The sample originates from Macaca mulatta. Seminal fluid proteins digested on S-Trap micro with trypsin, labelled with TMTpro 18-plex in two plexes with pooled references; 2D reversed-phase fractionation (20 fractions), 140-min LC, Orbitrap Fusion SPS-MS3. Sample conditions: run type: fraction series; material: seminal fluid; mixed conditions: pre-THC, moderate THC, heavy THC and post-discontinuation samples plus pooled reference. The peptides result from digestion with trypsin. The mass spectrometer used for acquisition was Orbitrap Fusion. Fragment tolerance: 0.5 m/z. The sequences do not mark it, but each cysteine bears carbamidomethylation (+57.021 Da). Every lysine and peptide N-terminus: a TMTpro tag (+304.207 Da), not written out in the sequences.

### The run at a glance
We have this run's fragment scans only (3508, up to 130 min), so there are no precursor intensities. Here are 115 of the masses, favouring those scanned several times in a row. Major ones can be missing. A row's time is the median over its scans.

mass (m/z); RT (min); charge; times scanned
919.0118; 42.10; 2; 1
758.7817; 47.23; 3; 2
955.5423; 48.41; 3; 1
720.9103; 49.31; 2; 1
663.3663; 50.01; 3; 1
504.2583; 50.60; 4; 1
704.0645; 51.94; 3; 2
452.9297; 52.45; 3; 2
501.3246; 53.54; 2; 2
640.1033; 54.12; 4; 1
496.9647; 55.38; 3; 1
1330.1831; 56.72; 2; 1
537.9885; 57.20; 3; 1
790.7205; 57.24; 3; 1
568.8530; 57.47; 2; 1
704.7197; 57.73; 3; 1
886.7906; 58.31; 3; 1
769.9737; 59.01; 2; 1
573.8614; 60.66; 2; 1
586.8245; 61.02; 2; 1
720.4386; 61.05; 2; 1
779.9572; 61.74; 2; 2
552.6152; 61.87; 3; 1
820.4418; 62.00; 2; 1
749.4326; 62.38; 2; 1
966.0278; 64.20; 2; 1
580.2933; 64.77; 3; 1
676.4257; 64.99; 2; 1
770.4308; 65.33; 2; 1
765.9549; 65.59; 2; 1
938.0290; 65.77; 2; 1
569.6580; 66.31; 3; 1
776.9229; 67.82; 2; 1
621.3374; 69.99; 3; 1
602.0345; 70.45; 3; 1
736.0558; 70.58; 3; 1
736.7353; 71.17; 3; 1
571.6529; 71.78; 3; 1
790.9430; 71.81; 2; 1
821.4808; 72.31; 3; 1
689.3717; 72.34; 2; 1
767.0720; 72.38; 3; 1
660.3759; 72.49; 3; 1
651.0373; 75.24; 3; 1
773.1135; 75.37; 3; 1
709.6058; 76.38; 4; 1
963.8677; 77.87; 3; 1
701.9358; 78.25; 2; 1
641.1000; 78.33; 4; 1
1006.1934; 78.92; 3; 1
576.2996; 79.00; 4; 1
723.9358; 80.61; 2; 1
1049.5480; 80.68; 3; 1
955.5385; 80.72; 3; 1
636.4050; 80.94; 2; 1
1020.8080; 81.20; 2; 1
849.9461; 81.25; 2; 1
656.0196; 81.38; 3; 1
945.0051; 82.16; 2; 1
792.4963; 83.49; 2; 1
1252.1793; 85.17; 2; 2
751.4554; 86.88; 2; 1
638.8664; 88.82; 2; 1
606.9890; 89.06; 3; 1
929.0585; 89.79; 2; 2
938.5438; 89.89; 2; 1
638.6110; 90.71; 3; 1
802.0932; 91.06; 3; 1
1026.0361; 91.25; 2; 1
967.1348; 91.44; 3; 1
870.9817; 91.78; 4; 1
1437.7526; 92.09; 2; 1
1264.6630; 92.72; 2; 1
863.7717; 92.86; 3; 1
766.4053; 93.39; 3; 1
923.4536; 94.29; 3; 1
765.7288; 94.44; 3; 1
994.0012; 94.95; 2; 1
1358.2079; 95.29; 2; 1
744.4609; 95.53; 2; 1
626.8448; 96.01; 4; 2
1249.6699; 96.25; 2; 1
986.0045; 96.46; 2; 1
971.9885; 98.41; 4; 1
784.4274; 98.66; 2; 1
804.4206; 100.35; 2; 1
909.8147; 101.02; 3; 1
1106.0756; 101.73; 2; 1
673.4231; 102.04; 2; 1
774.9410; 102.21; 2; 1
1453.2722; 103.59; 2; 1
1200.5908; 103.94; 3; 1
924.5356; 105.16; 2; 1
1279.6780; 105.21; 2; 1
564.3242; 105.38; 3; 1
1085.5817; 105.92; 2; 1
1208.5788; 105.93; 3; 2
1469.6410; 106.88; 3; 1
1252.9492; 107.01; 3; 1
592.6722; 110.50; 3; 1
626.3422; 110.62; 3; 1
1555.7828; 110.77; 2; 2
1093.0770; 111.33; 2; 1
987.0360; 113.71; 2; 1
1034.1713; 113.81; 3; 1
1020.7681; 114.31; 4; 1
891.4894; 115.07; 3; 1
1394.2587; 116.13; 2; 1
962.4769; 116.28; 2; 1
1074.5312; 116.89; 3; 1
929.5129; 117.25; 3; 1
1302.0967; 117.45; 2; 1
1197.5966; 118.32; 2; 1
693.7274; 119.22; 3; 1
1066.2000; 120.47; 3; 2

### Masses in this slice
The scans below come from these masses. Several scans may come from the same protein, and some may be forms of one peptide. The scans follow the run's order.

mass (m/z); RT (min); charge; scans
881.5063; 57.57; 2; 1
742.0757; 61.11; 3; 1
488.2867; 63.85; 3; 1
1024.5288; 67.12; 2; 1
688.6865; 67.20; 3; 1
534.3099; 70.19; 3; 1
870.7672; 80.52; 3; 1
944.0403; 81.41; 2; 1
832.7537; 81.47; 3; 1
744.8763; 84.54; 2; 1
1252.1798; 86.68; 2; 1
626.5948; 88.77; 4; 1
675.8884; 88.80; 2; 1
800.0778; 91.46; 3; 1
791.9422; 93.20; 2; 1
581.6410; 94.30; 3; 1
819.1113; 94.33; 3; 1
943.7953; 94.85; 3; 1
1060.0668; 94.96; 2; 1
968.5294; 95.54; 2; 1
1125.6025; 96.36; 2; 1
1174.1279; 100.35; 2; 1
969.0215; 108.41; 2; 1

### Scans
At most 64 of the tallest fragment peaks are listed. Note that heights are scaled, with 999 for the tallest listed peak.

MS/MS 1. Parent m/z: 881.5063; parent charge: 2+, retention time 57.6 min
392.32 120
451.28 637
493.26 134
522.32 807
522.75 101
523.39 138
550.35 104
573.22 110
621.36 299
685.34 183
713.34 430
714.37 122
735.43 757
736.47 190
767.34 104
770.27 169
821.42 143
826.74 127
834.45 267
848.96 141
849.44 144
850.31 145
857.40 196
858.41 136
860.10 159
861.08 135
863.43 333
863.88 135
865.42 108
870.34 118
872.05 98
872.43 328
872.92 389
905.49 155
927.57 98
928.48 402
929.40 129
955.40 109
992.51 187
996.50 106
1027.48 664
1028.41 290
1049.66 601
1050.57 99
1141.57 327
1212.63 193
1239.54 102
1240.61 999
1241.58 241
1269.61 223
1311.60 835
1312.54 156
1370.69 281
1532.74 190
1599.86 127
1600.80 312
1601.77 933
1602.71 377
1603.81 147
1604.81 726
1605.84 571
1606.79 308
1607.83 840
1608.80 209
Peptide candidates:
#1 STGYGSAVNVAK (prob. 99%)
Fragment ions:
mz,ion
451.28,y1
621.36,y3
735.43,y4
834.45,y5
905.49,y6
992.51,y7
1049.66,y8
1212.63,y9
1269.61,y10
1370.69,y11
392.32,b1
493.26,b2
550.35,b3
713.34,b4
770.27,b5
857.40,b6
928.48,b7
1027.48,b8
1141.57,b9
1240.61,b10
1311.60,b11
685.34,a4
522.32,y2 or a3
872.92,prec-H2O²⁺
714.37,b4 13C
736.47,y4 13C
858.41,b6 13C
929.40,b7 13C
1028.41,b8 13C
1050.57,y8 13C
1241.58,b10 13C
1312.54,b11 13C

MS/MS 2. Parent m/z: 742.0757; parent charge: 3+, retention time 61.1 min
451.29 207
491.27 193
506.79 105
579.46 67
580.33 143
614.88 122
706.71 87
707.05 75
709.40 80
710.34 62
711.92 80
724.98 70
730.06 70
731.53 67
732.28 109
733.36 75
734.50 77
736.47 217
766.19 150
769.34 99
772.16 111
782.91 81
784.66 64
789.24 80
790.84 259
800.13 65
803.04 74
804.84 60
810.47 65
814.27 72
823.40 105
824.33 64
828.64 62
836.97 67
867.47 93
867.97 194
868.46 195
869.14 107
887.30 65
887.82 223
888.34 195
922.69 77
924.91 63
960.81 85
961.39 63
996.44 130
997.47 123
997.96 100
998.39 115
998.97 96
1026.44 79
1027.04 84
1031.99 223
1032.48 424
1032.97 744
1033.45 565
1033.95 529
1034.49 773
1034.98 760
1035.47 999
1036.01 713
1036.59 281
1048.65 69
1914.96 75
Peptide candidates:
#1 ADMCTLSEKEK (prob. 80%)
#2 anything else (prob. 20%)
Fragment ions:
mz,ion
451.29,y1
580.33,y2
506.79,y3²⁺
614.88,y5²⁺
867.97,y9²⁺
924.91,y10²⁺
491.27,b2
996.44,b6
823.40,b9²⁺
887.82,b10²⁺
736.47,prec-H2O³⁺

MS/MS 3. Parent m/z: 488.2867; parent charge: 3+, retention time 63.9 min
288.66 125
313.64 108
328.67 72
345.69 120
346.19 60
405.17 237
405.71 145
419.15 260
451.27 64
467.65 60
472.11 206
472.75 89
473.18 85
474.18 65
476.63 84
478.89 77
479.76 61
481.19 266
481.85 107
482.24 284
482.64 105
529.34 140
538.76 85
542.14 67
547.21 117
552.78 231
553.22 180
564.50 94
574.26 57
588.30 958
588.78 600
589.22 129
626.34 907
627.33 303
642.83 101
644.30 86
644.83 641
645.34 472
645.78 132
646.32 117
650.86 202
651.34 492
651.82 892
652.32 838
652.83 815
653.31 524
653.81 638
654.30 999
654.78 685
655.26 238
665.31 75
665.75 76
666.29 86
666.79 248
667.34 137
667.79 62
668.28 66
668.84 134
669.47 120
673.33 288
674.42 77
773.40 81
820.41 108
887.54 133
Peptide candidates:
#1 RDNFPGLALR (prob. 99%)
Fragment ions:
mz,ion
529.34,y5
626.34,y6
313.64,y6²⁺
773.40,y7
887.54,y8
288.66,b2²⁺
345.69,b3²⁺
467.65,b5²⁺
552.78,b7²⁺
588.30,b8²⁺
644.83,b9²⁺
673.33,b3-NH3
820.41,b4-NH3
627.33,y6 13C
674.42,b3-NH3 13C

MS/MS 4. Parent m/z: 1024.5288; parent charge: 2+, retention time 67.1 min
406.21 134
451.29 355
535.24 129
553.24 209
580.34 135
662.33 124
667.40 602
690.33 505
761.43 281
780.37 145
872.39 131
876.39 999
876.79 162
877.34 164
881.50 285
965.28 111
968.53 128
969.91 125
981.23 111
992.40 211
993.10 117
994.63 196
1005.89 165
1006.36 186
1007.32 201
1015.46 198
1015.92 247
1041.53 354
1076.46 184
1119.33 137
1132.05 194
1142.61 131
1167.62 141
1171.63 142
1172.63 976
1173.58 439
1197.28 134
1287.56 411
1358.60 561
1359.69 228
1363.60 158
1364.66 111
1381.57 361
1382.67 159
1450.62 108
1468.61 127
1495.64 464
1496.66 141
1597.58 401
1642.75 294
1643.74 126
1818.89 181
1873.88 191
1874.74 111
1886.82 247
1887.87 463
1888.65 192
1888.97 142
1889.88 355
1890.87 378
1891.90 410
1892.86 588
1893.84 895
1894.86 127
Peptide candidates:
#1 TFHADMCTLSEK (prob. 99%)
Fragment ions:
mz,ion
451.29,y1
580.34,y2
667.40,y3
780.37,y4
881.50,y5
1041.53,y6
1172.63,y7
1287.56,y8
1358.60,y9
1495.64,y10
1642.75,y11
406.21,b1
553.24,b2
690.33,b3
761.43,b4
876.39,b5
1007.32,b6
1167.62,b7
1381.57,b9
1468.61,b10
1597.58,b11
535.24,b2-H2O
1363.60,b9-H2O
1450.62,b10-H2O
662.33,a3
1015.46,prec-H2O²⁺
1173.58,y7 13C
1359.69,y9 13C
1364.66,b9-H2O 13C
1382.67,b9 13C
1496.66,y10 13C
1643.74,y11 13C

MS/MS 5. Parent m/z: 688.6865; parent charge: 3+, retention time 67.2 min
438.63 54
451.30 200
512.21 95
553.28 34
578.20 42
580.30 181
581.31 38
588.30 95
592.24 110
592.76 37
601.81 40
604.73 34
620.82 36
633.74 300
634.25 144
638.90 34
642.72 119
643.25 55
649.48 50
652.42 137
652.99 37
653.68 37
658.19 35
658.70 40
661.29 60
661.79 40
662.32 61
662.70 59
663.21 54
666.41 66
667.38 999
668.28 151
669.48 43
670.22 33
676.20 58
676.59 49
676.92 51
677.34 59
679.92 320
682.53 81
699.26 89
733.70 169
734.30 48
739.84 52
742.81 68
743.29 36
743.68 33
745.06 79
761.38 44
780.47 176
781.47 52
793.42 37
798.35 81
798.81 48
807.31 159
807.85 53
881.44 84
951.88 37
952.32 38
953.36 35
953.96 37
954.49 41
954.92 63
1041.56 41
Relative to scan 4, the neutral mass is about 15.99 Da heavier. Shared peaks include scan 4's b2, b4, y1, y2, y3, y4, y5 and y6.
Peptide candidates:
#1 TFHADM[+15.9949]CTLSEK (prob. 99%)
Fragment ions:
mz,ion
451.30,y1
580.30,y2
667.38,y3
780.47,y4
881.44,y5
1041.56,y6
652.42,y8²⁺
553.28,b2
761.38,b4
592.24,b7²⁺
642.72,b8²⁺
699.26,b9²⁺
742.81,b10²⁺
807.31,b11²⁺
633.74,b8-H2O²⁺
798.35,b11-H2O²⁺
512.21,b6²⁺ or y6-H2O²⁺
581.31,y2 13C
668.28,y3 13C
781.47,y4 13C

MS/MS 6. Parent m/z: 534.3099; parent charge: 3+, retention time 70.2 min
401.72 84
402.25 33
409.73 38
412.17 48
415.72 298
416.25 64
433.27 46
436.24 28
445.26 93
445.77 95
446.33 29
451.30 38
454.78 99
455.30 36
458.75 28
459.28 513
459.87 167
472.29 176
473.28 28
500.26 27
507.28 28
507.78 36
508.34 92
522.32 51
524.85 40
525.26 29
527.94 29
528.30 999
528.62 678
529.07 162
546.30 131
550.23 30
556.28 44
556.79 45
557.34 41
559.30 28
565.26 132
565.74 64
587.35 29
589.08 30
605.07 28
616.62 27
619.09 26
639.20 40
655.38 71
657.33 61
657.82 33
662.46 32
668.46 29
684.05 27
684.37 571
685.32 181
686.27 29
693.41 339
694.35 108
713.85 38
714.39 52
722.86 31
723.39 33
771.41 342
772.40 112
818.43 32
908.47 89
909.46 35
Peptide candidates:
#1 QIFHSPDLAIR (prob. 99%)
Fragment ions:
mz,ion
472.29,y4
587.35,y5
684.37,y6
771.41,y7
908.47,y8
454.78,y8²⁺
433.27,b1
546.30,b2
693.41,b3
415.72,b4²⁺
459.28,b5²⁺
507.78,b6²⁺
565.26,b7²⁺
445.77,y8-H2O²⁺
473.28,y4 13C
685.32,y6 13C
694.35,b3 13C
772.40,y7 13C
909.46,y8 13C

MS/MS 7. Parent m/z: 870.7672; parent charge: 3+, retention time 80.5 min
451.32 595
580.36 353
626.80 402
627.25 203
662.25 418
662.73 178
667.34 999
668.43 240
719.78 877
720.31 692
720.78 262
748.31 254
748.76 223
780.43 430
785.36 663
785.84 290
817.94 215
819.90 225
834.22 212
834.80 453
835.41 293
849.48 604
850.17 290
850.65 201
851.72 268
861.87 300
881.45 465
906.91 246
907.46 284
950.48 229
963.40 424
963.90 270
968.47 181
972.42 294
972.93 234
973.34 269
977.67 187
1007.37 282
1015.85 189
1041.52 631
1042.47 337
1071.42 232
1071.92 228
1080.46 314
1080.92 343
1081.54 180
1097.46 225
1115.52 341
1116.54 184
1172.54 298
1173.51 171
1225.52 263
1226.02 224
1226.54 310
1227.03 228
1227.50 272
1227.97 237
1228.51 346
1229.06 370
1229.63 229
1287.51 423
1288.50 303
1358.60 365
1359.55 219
Against scan 4, the neutral mass is about 562.24 Da heavier. Shared peaks include that scan's y2, y3, y4, y5, y6, y7, y8 and y9. Moved by the same mass: scan 4's b1 to 968.47 (b6 here), b2 to 1115.52 (b7 here).
Peptide candidates:
#1 NAETFTFHADMCTLSEK (prob. 99%)
Fragment ions:
mz,ion
451.32,y1
580.36,y2
667.34,y3
780.43,y4
881.45,y5
1041.52,y6
1172.54,y7
1287.51,y8
1358.60,y9
748.31,y10²⁺
720.31,b4
968.47,b6
1115.52,b7
626.80,b8²⁺
662.25,b9²⁺
719.78,b10²⁺
785.36,b11²⁺
972.42,b14²⁺
1015.85,b15²⁺
1080.92,b16²⁺
950.48,b6-H2O
1097.46,b7-H2O
906.91,b13-H2O²⁺
963.40,b14-H2O²⁺
1071.42,b16-H2O²⁺
668.43,y3 13C
1042.47,y6 13C
1116.54,b7 13C
1173.51,y7 13C
1288.50,y8 13C
1359.55,y9 13C

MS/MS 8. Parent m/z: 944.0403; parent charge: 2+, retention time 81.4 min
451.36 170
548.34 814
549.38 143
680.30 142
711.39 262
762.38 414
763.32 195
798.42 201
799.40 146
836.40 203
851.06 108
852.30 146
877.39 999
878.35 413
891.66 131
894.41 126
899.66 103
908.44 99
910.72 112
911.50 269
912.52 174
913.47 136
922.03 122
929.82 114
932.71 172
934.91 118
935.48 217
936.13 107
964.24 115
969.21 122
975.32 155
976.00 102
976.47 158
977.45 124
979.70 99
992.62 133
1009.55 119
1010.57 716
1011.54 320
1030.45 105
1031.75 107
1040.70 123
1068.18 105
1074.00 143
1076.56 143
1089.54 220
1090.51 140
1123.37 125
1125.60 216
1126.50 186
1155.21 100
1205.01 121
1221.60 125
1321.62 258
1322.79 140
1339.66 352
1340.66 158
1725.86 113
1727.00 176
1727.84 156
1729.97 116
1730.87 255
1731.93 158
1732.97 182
Peptide candidates:
#1 TNLEN[+0.9840]VLSYPK (prob. 98%)
Fragment ions:
mz,ion
451.36,y1
548.34,y2
711.39,y3
798.42,y4
911.50,y5
1010.57,y6
1125.60,y7
762.38,b4
877.39,b5
976.47,b6
1089.54,b7
1339.66,b9
1321.62,b9-H2O
934.91,prec-H2O²⁺
549.38,y2 13C
763.32,b4 13C
878.35,b5 13C
912.52,y5 13C
977.45,b6 13C
1011.54,y6 13C
1090.51,b7 13C
1126.50,y7 13C
1322.79,b9-H2O 13C
1340.66,b9 13C

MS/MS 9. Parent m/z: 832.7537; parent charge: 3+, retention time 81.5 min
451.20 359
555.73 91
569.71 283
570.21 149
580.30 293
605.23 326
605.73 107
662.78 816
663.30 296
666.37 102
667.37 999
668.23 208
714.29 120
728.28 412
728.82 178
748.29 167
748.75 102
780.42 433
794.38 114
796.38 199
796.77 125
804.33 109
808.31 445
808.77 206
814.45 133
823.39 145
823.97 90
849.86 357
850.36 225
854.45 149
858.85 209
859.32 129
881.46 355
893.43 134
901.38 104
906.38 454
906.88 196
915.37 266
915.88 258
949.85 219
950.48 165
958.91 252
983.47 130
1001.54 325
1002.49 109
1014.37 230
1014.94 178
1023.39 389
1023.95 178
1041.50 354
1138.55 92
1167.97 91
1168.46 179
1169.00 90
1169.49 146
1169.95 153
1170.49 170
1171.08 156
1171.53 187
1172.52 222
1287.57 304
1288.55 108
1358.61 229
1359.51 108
Compared with scan 7, this peptide measures about 114.04 Da lighter. Shared peaks include that scan's y3, y4, y5, y6, y7, y8, y9 and y10²⁺. Moved by the same mass, divided by the ion's charge: that scan's b6 to 854.45 (b5 here), b7 to 1001.54 (b6 here), b8²⁺ to 569.71 (b7²⁺ here), b9²⁺ to 605.23 (b8²⁺ here), b10²⁺ to 662.78 (b9²⁺ here).
Peptide candidates:
#1 AETFTFHADMCTLSEK (prob. 99%)
Fragment ions:
mz,ion
451.20,y1
580.30,y2
667.37,y3
780.42,y4
881.46,y5
1041.50,y6
1172.52,y7
1287.57,y8
1358.61,y9
748.29,y10²⁺
854.45,b5
1001.54,b6
1138.55,b7
569.71,b7²⁺
605.23,b8²⁺
662.78,b9²⁺
728.28,b10²⁺
808.31,b11²⁺
858.85,b12²⁺
915.37,b13²⁺
958.91,b14²⁺
1023.39,b15²⁺
983.47,b6-H2O
849.86,b12-H2O²⁺
906.38,b13-H2O²⁺
949.85,b14-H2O²⁺
1014.37,b15-H2O²⁺
668.23,y3 13C
1002.49,b6 13C
1288.55,y8 13C
1359.51,y9 13C

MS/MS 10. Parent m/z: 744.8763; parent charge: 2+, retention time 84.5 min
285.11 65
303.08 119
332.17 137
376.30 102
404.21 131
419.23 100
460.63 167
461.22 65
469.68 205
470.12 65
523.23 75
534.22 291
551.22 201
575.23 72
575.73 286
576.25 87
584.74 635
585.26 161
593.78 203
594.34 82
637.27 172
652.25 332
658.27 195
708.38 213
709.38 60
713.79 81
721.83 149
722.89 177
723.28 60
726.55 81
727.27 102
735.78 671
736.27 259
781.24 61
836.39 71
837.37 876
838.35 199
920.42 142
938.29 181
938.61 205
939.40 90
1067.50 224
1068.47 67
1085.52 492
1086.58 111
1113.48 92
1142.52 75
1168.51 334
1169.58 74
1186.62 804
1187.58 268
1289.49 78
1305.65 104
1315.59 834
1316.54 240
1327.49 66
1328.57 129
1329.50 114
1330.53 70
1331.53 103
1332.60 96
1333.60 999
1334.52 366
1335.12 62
Peptide candidates:
#1 AFNAETFTFH (prob. 99%)
Fragment ions:
mz,ion
303.08,y2
404.21,y3
551.22,y4
652.25,y5
781.24,y6
1113.48,y9
376.30,b1
523.23,b2
637.27,b3
708.38,b4
837.37,b5
1085.52,b7
1186.62,b8
1333.60,b9
285.11,y2-H2O
534.22,y4-NH3
920.42,b6-H2O
1067.50,b7-H2O
1168.51,b8-H2O
1315.59,b9-H2O
1305.65,a9
735.78,prec-H2O²⁺
709.38,b4 13C
838.35,b5 13C
1086.58,b7 13C
1187.58,b8 13C
1316.54,b9-H2O 13C
1334.52,b9 13C

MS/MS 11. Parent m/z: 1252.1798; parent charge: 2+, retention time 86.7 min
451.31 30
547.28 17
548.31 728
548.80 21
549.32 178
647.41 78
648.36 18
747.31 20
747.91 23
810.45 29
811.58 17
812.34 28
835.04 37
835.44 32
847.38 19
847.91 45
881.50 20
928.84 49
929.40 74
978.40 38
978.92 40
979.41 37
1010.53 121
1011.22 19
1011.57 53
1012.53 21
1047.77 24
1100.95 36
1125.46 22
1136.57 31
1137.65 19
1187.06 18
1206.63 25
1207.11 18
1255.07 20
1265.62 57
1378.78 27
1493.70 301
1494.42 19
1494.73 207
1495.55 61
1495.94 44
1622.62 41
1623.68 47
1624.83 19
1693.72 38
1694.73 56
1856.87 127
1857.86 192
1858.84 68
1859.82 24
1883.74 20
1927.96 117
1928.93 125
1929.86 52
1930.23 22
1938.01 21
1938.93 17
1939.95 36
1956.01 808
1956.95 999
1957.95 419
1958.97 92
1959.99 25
Peptide candidates:
#1 RPCFSALELDEAYVPK (prob. 99%)
Fragment ions:
mz,ion
451.31,y1
548.31,y2
647.41,y3
810.45,y4
881.50,y5
1010.53,y6
1125.46,y7
1136.57,b7
1265.62,b8
1378.78,b9
1493.70,b10
1622.62,b11
1693.72,b12
1856.87,b13
1956.01,b14
847.38,b4-H2O
1938.01,b14-H2O
1927.96,y14-H2O or a14
648.36,y3 13C
811.58,y4 13C
1137.65,b7 13C
1623.68,b11 13C
1956.95,b14 13C

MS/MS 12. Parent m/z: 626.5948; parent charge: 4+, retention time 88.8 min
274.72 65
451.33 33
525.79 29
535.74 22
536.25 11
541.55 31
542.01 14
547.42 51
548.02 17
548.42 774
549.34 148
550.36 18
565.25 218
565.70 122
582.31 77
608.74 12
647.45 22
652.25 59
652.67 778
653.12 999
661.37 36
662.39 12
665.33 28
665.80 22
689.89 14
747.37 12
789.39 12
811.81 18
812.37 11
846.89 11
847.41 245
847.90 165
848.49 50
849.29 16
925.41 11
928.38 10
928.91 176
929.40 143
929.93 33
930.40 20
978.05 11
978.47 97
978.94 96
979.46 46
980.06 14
Same neutral mass as scan 11, at another charge, but 2 min later. The peaks in common include that scan's y1, y2 and y3.
Peptide candidates:
#1 RPCFSALELDEAYVPK (prob. 90%)
Fragment ions:
mz,ion
451.33,y1
548.42,y2
274.72,y2²⁺
647.45,y3
847.90,b12²⁺
928.91,b13²⁺
978.47,b14²⁺
549.34,y2 13C

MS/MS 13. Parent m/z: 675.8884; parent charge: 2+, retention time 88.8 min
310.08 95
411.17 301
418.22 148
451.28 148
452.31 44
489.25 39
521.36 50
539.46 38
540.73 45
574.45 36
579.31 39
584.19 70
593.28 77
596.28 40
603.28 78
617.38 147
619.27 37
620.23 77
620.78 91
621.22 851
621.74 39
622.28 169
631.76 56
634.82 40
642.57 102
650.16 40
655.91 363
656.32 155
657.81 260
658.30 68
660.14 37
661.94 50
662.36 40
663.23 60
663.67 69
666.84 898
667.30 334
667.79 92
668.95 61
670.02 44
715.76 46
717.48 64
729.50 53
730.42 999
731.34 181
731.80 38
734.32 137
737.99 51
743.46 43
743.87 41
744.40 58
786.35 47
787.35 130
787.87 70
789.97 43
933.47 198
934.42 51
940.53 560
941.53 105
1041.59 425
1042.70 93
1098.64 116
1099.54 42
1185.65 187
Peptide candidates:
#1 IAQLPLTGSM[+15.9949] (prob. 99%)
Fragment ions:
mz,ion
310.08,y3
411.17,y4
621.22,y6
734.32,y7
933.47,y9
418.22,b1
489.25,b2
617.38,b3
730.42,b4
940.53,b6
1041.59,b7
1098.64,b8
1185.65,b9
603.28,y6-H2O
666.84,prec-H2O²⁺
731.34,b4 13C
934.42,y9 13C
941.53,b6 13C
1042.70,b7 13C
1099.54,b8 13C

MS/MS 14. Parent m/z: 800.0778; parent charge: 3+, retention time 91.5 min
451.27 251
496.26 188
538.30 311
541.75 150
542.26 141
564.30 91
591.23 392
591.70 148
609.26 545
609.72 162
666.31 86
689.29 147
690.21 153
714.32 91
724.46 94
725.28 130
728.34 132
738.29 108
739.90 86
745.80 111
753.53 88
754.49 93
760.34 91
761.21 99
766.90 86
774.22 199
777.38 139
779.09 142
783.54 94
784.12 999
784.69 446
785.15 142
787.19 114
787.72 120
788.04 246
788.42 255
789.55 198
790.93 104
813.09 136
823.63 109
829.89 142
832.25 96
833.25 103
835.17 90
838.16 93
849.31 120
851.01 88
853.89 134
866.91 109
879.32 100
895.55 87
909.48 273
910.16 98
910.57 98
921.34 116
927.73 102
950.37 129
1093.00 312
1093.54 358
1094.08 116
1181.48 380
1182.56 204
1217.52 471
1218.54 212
Peptide candidates:
#1 SALSCCVVPGLANVGEYAAR (prob. 90%)
Fragment ions:
mz,ion
609.26,y5
666.31,y6
879.32,y8
950.37,y9
1217.52,y12
788.42,y15²⁺
1181.48,b8
760.34,b12²⁺
866.91,b14²⁺
895.55,b15²⁺
591.23,b8²⁺ or y5-H2O
1182.56,b8 13C
1218.54,y12 13C

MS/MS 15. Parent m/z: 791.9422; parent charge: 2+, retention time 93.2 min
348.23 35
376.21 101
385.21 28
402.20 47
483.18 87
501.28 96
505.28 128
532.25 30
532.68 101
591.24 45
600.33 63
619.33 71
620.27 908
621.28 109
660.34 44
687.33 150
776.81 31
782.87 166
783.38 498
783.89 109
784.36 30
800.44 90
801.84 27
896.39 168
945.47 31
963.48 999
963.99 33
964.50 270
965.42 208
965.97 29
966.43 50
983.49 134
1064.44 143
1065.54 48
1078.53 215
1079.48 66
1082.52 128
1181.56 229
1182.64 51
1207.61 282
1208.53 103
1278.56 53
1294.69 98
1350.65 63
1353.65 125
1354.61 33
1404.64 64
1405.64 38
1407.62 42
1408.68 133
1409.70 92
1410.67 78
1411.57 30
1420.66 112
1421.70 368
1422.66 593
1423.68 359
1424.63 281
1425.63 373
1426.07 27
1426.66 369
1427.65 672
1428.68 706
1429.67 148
Peptide candidates:
#1 AEDYLSVVLNR (prob. 99%)
Fragment ions:
mz,ion
402.20,y3
501.28,y4
600.33,y5
687.33,y6
800.44,y7
963.48,y8
1078.53,y9
1207.61,y10
376.21,b1
505.28,b2
620.27,b3
896.39,b5
983.49,b6
1082.52,b7
1181.56,b8
1294.69,b9
1408.68,b10
385.21,y3-NH3
483.18,y4-H2O
945.47,y8-H2O
1064.44,b7-H2O
348.23,a1
782.87,prec-H2O²⁺
621.28,b3 13C
1079.48,y9 13C
1182.64,b8 13C
1208.53,y10 13C
1409.70,b10 13C

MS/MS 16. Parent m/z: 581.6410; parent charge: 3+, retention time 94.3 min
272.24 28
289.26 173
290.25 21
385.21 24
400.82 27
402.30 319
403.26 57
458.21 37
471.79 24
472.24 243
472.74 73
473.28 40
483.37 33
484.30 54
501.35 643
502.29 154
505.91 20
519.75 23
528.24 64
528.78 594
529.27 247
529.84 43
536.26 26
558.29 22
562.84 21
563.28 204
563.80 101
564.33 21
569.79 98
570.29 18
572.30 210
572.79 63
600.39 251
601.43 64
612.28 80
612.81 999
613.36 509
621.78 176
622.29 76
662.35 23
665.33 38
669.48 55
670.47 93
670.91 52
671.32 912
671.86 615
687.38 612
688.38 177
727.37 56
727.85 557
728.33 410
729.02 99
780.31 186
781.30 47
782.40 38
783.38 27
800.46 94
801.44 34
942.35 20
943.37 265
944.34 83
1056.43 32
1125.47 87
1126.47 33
Against scan 15, the neutral mass is about 160.03 Da heavier. Recurring here: that scan's y3, y4, y5, y6 and y7. Moved by the same mass: scan 15's b1 to 536.26 (b2 here), b2 to 665.33 (b3 here), b3 to 780.31 (b4 here), b5 to 1056.43 (b6 here).
Peptide candidates:
#1 CAEDYLSVVLNR (prob. 99%)
Fragment ions:
mz,ion
289.26,y2
402.30,y3
501.35,y4
600.39,y5
687.38,y6
800.46,y7
400.82,y7²⁺
536.26,b2
665.33,b3
780.31,b4
943.37,b5
472.24,b5²⁺
1056.43,b6
528.78,b6²⁺
572.30,b7²⁺
621.78,b8²⁺
671.32,b9²⁺
727.85,b10²⁺
385.21,y3-NH3
483.37,y4-H2O
484.30,y4-NH3
519.75,b6-H2O²⁺
1125.47,b7-H2O
563.28,b7-H2O²⁺
612.81,b8-H2O²⁺
662.35,b9-H2O²⁺
403.26,y3 13C
502.29,y4 13C
601.43,y5 13C
688.38,y6 13C
781.30,b4 13C
801.44,y7 13C
944.34,b5 13C
1126.47,b7-H2O 13C

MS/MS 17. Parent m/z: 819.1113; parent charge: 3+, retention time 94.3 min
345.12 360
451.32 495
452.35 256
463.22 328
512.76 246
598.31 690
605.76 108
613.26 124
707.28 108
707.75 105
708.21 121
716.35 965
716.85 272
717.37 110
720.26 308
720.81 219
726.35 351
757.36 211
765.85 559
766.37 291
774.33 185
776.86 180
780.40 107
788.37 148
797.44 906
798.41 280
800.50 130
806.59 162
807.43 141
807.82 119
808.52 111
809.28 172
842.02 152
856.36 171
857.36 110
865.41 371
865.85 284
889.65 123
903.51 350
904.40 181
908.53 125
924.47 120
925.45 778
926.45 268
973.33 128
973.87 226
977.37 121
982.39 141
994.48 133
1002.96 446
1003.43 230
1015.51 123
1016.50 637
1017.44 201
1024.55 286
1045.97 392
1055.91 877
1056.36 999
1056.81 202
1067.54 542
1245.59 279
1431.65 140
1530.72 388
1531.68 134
Peptide candidates:
#1 LDLQEINN[+0.9840]WVQAQM[+15.9949]K (prob. 60%)
#2 LDLQEIN[+0.9840]NWVQAQM[+15.9949]K (prob. 40%)
Too few site-determining ions to place the modification firmly.
Fragment ions (top candidate):
mz,ion
451.32,y1
598.31,y2
726.35,y3
797.44,y4
925.45,y5
463.22,y5²⁺
1024.55,y6
512.76,y6²⁺
605.76,y7²⁺
720.26,y9²⁺
776.86,y10²⁺
774.33,b4
903.51,b5
1016.50,b6
1245.59,b8
1431.65,b9
716.35,b9²⁺
1530.72,b10
765.85,b10²⁺
865.41,b12²⁺
1002.96,b14²⁺
780.40,y4-NH3
908.53,y5-NH3
707.28,b9-H2O²⁺
856.36,b12-H2O²⁺
798.41,y4 13C
904.40,b5 13C
926.45,y5 13C
1017.44,b6 13C
1531.68,b10 13C

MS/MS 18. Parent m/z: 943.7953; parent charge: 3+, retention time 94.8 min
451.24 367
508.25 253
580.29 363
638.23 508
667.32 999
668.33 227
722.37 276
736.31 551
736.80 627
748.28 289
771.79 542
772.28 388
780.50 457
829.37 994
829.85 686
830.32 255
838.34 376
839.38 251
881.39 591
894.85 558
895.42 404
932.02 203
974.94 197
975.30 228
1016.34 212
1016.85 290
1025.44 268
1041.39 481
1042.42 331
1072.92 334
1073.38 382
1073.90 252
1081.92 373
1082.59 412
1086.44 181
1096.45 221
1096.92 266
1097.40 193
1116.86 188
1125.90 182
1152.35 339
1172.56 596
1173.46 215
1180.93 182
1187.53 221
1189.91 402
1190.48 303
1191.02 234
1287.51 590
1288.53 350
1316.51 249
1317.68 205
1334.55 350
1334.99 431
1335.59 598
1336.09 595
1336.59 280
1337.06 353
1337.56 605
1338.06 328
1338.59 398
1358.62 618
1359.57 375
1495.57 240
Against scan 7, this peptide measures about 219.08 Da heavier. Recurring here: that scan's y3, y4, y5, y6, y7, y8, y9 and y10²⁺. Moved by the same mass, divided by the ion's charge: that scan's b6 to 1187.53 (b8 here), b7 to 1334.55 (b9 here), b8²⁺ to 736.80 (b10²⁺ here), b9²⁺ to 771.79 (b11²⁺ here), b10²⁺ to 829.37 (b12²⁺ here).
Peptide candidates:
#1 AFN[+0.9840]AETFTFHADMCTLSEK (prob. 95%)
Fragment ions:
mz,ion
451.24,y1
580.29,y2
667.32,y3
780.50,y4
881.39,y5
1041.39,y6
1172.56,y7
1287.51,y8
1358.62,y9
1495.57,y10
748.28,y10²⁺
1096.92,y16²⁺
638.23,b3
838.34,b5
1086.44,b7
1187.53,b8
1334.55,b9
736.80,b10²⁺
771.79,b11²⁺
829.37,b12²⁺
894.85,b13²⁺
975.30,b14²⁺
1025.44,b15²⁺
1081.92,b16²⁺
1125.90,b17²⁺
1189.91,b18²⁺
1016.34,b15-H2O²⁺
1180.93,b18-H2O²⁺
668.33,y3 13C
839.38,b5 13C
1042.42,y6 13C
1173.46,y7 13C
1288.53,y8 13C
1359.57,y9 13C

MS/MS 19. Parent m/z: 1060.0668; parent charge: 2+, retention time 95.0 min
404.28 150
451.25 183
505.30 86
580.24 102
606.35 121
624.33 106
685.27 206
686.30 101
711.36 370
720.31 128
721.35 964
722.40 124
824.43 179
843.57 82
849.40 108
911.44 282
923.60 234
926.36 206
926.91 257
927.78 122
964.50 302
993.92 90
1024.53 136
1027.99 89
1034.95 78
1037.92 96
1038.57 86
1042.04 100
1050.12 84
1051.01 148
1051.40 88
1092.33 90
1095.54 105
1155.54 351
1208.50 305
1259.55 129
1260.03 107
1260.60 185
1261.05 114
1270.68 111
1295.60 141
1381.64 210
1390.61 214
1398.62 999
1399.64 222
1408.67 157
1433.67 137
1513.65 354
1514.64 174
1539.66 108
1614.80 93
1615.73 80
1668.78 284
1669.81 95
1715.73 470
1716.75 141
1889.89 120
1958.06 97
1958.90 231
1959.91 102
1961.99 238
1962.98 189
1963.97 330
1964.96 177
Peptide candidates:
#1 VTTN[+0.9840]QDMLSIMEK (prob. 80%)
#2 VTTNQ[+0.9840]DMLSIMEK (prob. 20%)
Too few site-determining ions to place the modification firmly.
Fragment ions (top candidate):
mz,ion
451.25,y1
580.24,y2
711.36,y3
824.43,y4
911.44,y5
1024.53,y6
1155.54,y7
1270.68,y8
1398.62,y9
1513.65,y10
1614.80,y11
1715.73,y12
404.28,b1
505.30,b2
606.35,b3
721.35,b4
849.40,b5
964.50,b6
1095.54,b7
1208.50,b8
1295.60,b9
1408.67,b10
1539.66,b11
1668.78,b12
1381.64,y9-NH3
1390.61,b10-H2O
1051.01,prec-H2O²⁺
722.40,b4 13C
1399.64,y9 13C
1514.64,y10 13C
1615.73,y11 13C
1669.81,b12 13C
1716.75,y12 13C

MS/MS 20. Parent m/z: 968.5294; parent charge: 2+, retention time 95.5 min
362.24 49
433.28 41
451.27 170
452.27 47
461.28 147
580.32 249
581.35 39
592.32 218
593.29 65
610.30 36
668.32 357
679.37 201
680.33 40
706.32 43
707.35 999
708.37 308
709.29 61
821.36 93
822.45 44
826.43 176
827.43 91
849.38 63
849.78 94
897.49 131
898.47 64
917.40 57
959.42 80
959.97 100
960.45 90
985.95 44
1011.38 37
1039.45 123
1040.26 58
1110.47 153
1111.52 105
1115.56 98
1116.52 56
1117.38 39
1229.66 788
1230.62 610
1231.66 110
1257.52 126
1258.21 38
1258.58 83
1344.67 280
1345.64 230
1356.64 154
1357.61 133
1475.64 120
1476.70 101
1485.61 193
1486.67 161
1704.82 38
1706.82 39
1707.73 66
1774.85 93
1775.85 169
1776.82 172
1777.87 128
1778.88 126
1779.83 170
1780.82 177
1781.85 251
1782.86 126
Peptide candidates:
#1 GVMDNFAAFVEK (prob. 99%)
Fragment ions:
mz,ion
451.27,y1
580.32,y2
679.37,y3
826.43,y4
897.49,y5
1115.56,y7
1229.66,y8
1344.67,y9
1475.64,y10
362.24,b1
461.28,b2
592.32,b3
707.35,b4
821.36,b5
1039.45,b7
1110.47,b8
1257.52,b9
1356.64,b10
1485.61,b11
959.42,prec-H2O²⁺
960.45,prec-NH3²⁺
452.27,y1 13C
581.35,y2 13C
593.29,b3 13C
680.33,y3 13C
708.37,b4 13C
822.45,b5 13C
827.43,y4 13C
898.47,y5 13C
1040.26,b7 13C
1111.52,b8 13C
1116.52,y7 13C
1230.62,y8 13C
1345.64,y9 13C
1357.61,b10 13C
1476.70,y10 13C
1486.67,b11 13C

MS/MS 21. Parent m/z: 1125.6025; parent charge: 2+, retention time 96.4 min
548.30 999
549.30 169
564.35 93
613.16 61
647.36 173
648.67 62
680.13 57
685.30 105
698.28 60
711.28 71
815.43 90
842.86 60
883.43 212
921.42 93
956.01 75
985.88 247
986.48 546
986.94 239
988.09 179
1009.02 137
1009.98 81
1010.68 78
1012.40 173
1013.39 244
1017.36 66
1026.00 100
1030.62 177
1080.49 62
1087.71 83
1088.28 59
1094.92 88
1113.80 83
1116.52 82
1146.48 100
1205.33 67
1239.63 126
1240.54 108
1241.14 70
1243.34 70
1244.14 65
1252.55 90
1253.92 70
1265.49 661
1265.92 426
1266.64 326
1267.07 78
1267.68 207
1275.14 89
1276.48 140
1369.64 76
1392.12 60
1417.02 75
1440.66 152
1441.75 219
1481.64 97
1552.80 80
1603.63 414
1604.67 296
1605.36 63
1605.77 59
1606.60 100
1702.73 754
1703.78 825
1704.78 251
Against scan 11, the neutral mass is about 253.15 Da lighter. Shared peaks include scan 11's y2, y3 and y6. Shifted by that mass: scan 11's b7 to 883.43 (b5 here), b8 to 1012.40 (b6 here), b11 to 1369.64 (b9 here), b12 to 1440.66 (b10 here), b13 to 1603.63 (b11 here).
Peptide candidates:
#1 CFSALELDEAYVPK (prob. 99%)
Fragment ions:
mz,ion
548.30,y2
647.36,y3
1010.68,y6
883.43,b5
1012.40,b6
1369.64,b9
1440.66,b10
1603.63,b11
1702.73,b12
1116.52,prec-H2O²⁺
549.30,y2 13C
1604.67,b11 13C
1703.78,b12 13C

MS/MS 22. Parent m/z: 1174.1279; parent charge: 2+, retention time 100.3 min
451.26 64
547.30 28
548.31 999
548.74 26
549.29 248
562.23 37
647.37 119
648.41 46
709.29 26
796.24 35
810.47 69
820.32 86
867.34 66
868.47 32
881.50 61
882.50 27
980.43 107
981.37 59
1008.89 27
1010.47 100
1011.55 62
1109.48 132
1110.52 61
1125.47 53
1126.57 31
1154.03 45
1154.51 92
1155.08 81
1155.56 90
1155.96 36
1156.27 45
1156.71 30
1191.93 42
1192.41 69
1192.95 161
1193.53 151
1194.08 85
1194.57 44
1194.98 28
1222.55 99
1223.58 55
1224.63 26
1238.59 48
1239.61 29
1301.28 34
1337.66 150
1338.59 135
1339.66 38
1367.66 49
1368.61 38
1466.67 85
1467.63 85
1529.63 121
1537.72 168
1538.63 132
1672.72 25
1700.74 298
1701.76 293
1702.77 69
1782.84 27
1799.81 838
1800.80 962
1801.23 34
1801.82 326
Compared with scan 21, the neutral mass is about 97.05 Da heavier. The peaks in common include that scan's y2, y3 and y6. Shifted by that mass: scan 21's b5 to 980.43 (b6 here), b6 to 1109.48 (b7 here), b9 to 1466.67 (b10 here), b10 to 1537.72 (b11 here), b11 to 1700.74 (b12 here).
Peptide candidates:
#1 PCFSALELDEAYVPK (prob. 99%)
Fragment ions:
mz,ion
451.26,y1
548.31,y2
647.37,y3
810.47,y4
881.50,y5
1010.47,y6
1125.47,y7
1238.59,y8
1367.66,y9
820.32,y12²⁺
562.23,b2
709.29,b3
796.24,b4
867.34,b5
980.43,b6
1109.48,b7
1222.55,b8
1337.66,b9
1466.67,b10
1537.72,b11
1700.74,b12
1799.81,b13
1782.84,b13-NH3
1672.72,a12
648.41,y3 13C
868.47,b5 13C
882.50,y5 13C
981.37,b6 13C
1011.55,y6 13C
1110.52,b7 13C
1126.57,y7 13C
1223.58,b8 13C
1239.61,y8 13C
1338.59,b9 13C
1368.61,y9 13C
1467.63,b10 13C
1538.63,b11 13C
1701.76,b12 13C
1800.80,b13 13C

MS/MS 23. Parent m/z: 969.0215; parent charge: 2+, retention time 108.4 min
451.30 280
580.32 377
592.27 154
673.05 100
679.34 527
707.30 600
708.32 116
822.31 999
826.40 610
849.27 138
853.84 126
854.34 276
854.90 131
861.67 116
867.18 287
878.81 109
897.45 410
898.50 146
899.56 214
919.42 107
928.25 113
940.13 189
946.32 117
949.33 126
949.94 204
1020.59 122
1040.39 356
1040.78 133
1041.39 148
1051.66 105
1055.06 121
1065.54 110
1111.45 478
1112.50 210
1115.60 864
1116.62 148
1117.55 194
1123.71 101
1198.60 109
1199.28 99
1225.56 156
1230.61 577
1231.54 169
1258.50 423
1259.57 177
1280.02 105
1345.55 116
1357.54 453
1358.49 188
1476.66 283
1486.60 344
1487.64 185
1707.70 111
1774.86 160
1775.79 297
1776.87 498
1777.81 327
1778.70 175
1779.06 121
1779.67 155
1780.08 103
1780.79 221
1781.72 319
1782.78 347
Relative to scan 20, this peptide measures about 0.98 Da heavier. Shared peaks include that scan's b3, b4, y1, y2, y3, y4, y5 and y7.
Peptide candidates:
#1 GVMDN[+0.9840]FAAFVEK (prob. 99%)
Fragment ions:
mz,ion
451.30,y1
580.32,y2
679.34,y3
826.40,y4
897.45,y5
1115.60,y7
1230.61,y8
1345.55,y9
1476.66,y10
592.27,b3
707.30,b4
822.31,b5
1040.39,b7
1111.45,b8
1258.50,b9
1357.54,b10
1486.60,b11
708.32,b4 13C
898.50,y5 13C
1112.50,b8 13C
1116.62,y7 13C
1231.54,y8 13C
1259.57,b9 13C
1358.49,b10 13C
1487.64,b11 13C

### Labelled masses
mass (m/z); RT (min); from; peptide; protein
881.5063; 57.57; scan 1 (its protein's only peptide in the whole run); STGYGSAVNVAK; Alcohol dehydrogenase 1B (class I), beta polypeptide (F6Y3V7) (rests on one peptide)
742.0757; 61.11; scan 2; ADMCTLSEKEK (uncertain); ALB, if the peptide is right
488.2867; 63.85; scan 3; RDNFPGLALR; KLHL10
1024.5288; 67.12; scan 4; TFHADMCTLSEK; ALB
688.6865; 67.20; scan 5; TFHADM[+15.9949]CTLSEK; ALB
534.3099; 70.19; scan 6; QIFHSPDLAIR; SERPING1
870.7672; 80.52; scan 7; NAETFTFHADMCTLSEK; ALB
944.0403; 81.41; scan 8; TNLEN[+0.9840]VLSYPK; SERPING1
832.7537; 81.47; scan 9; AETFTFHADMCTLSEK; ALB
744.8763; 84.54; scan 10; AFNAETFTFH; ALB
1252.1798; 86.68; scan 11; RPCFSALELDEAYVPK; ALB
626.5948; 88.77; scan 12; RPCFSALELDEAYVPK; ALB
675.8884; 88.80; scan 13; IAQLPLTGSM[+15.9949]; SERPINF1
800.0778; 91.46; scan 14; SALSCCVVPGLANVGEYAAR; KLHL10
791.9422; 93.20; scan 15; AEDYLSVVLNR; ALB
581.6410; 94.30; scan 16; CAEDYLSVVLNR; ALB
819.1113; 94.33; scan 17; LDLQEINN[+0.9840]WVQAQM[+15.9949]K (site uncertain); SERPINF1
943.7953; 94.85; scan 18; AFN[+0.9840]AETFTFHADMCTLSEK; ALB
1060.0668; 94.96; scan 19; VTTN[+0.9840]QDMLSIMEK (site uncertain); SERPING1
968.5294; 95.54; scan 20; GVMDNFAAFVEK; ALB
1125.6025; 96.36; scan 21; CFSALELDEAYVPK; ALB
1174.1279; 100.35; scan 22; PCFSALELDEAYVPK; ALB
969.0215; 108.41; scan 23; GVMDN[+0.9840]FAAFVEK; ALB

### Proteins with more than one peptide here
- Scans 3 and 14: 2 peptides of Kelch-like protein 10 (KLHL10, G7NIJ7). These scans cover residues 565-594 of its 608 residues.
- Scans 4, 5, 7, 9, 10, 11, 12, 15, 16, 18, 20, 21, 22 and 23: 11 peptides of Albumin (ALB, Q28522). These scans cover residues 464-475, 501-535 and 562-573 of its 600 residues. Scan 2 may belong here too.
- Scans 6, 8 and 19: 3 peptides of Plasma protease C1 inhibitor (SERPING1, F7F4G6). These scans cover residues 318-328, 350-360 and 530-542 of its 627 residues.
- Scans 13 and 17: 2 peptides of Serpin family F member 1 (SERPINF1, F6ZGR2). These scans cover residues 175-189 and 263-272 of its 418 residues.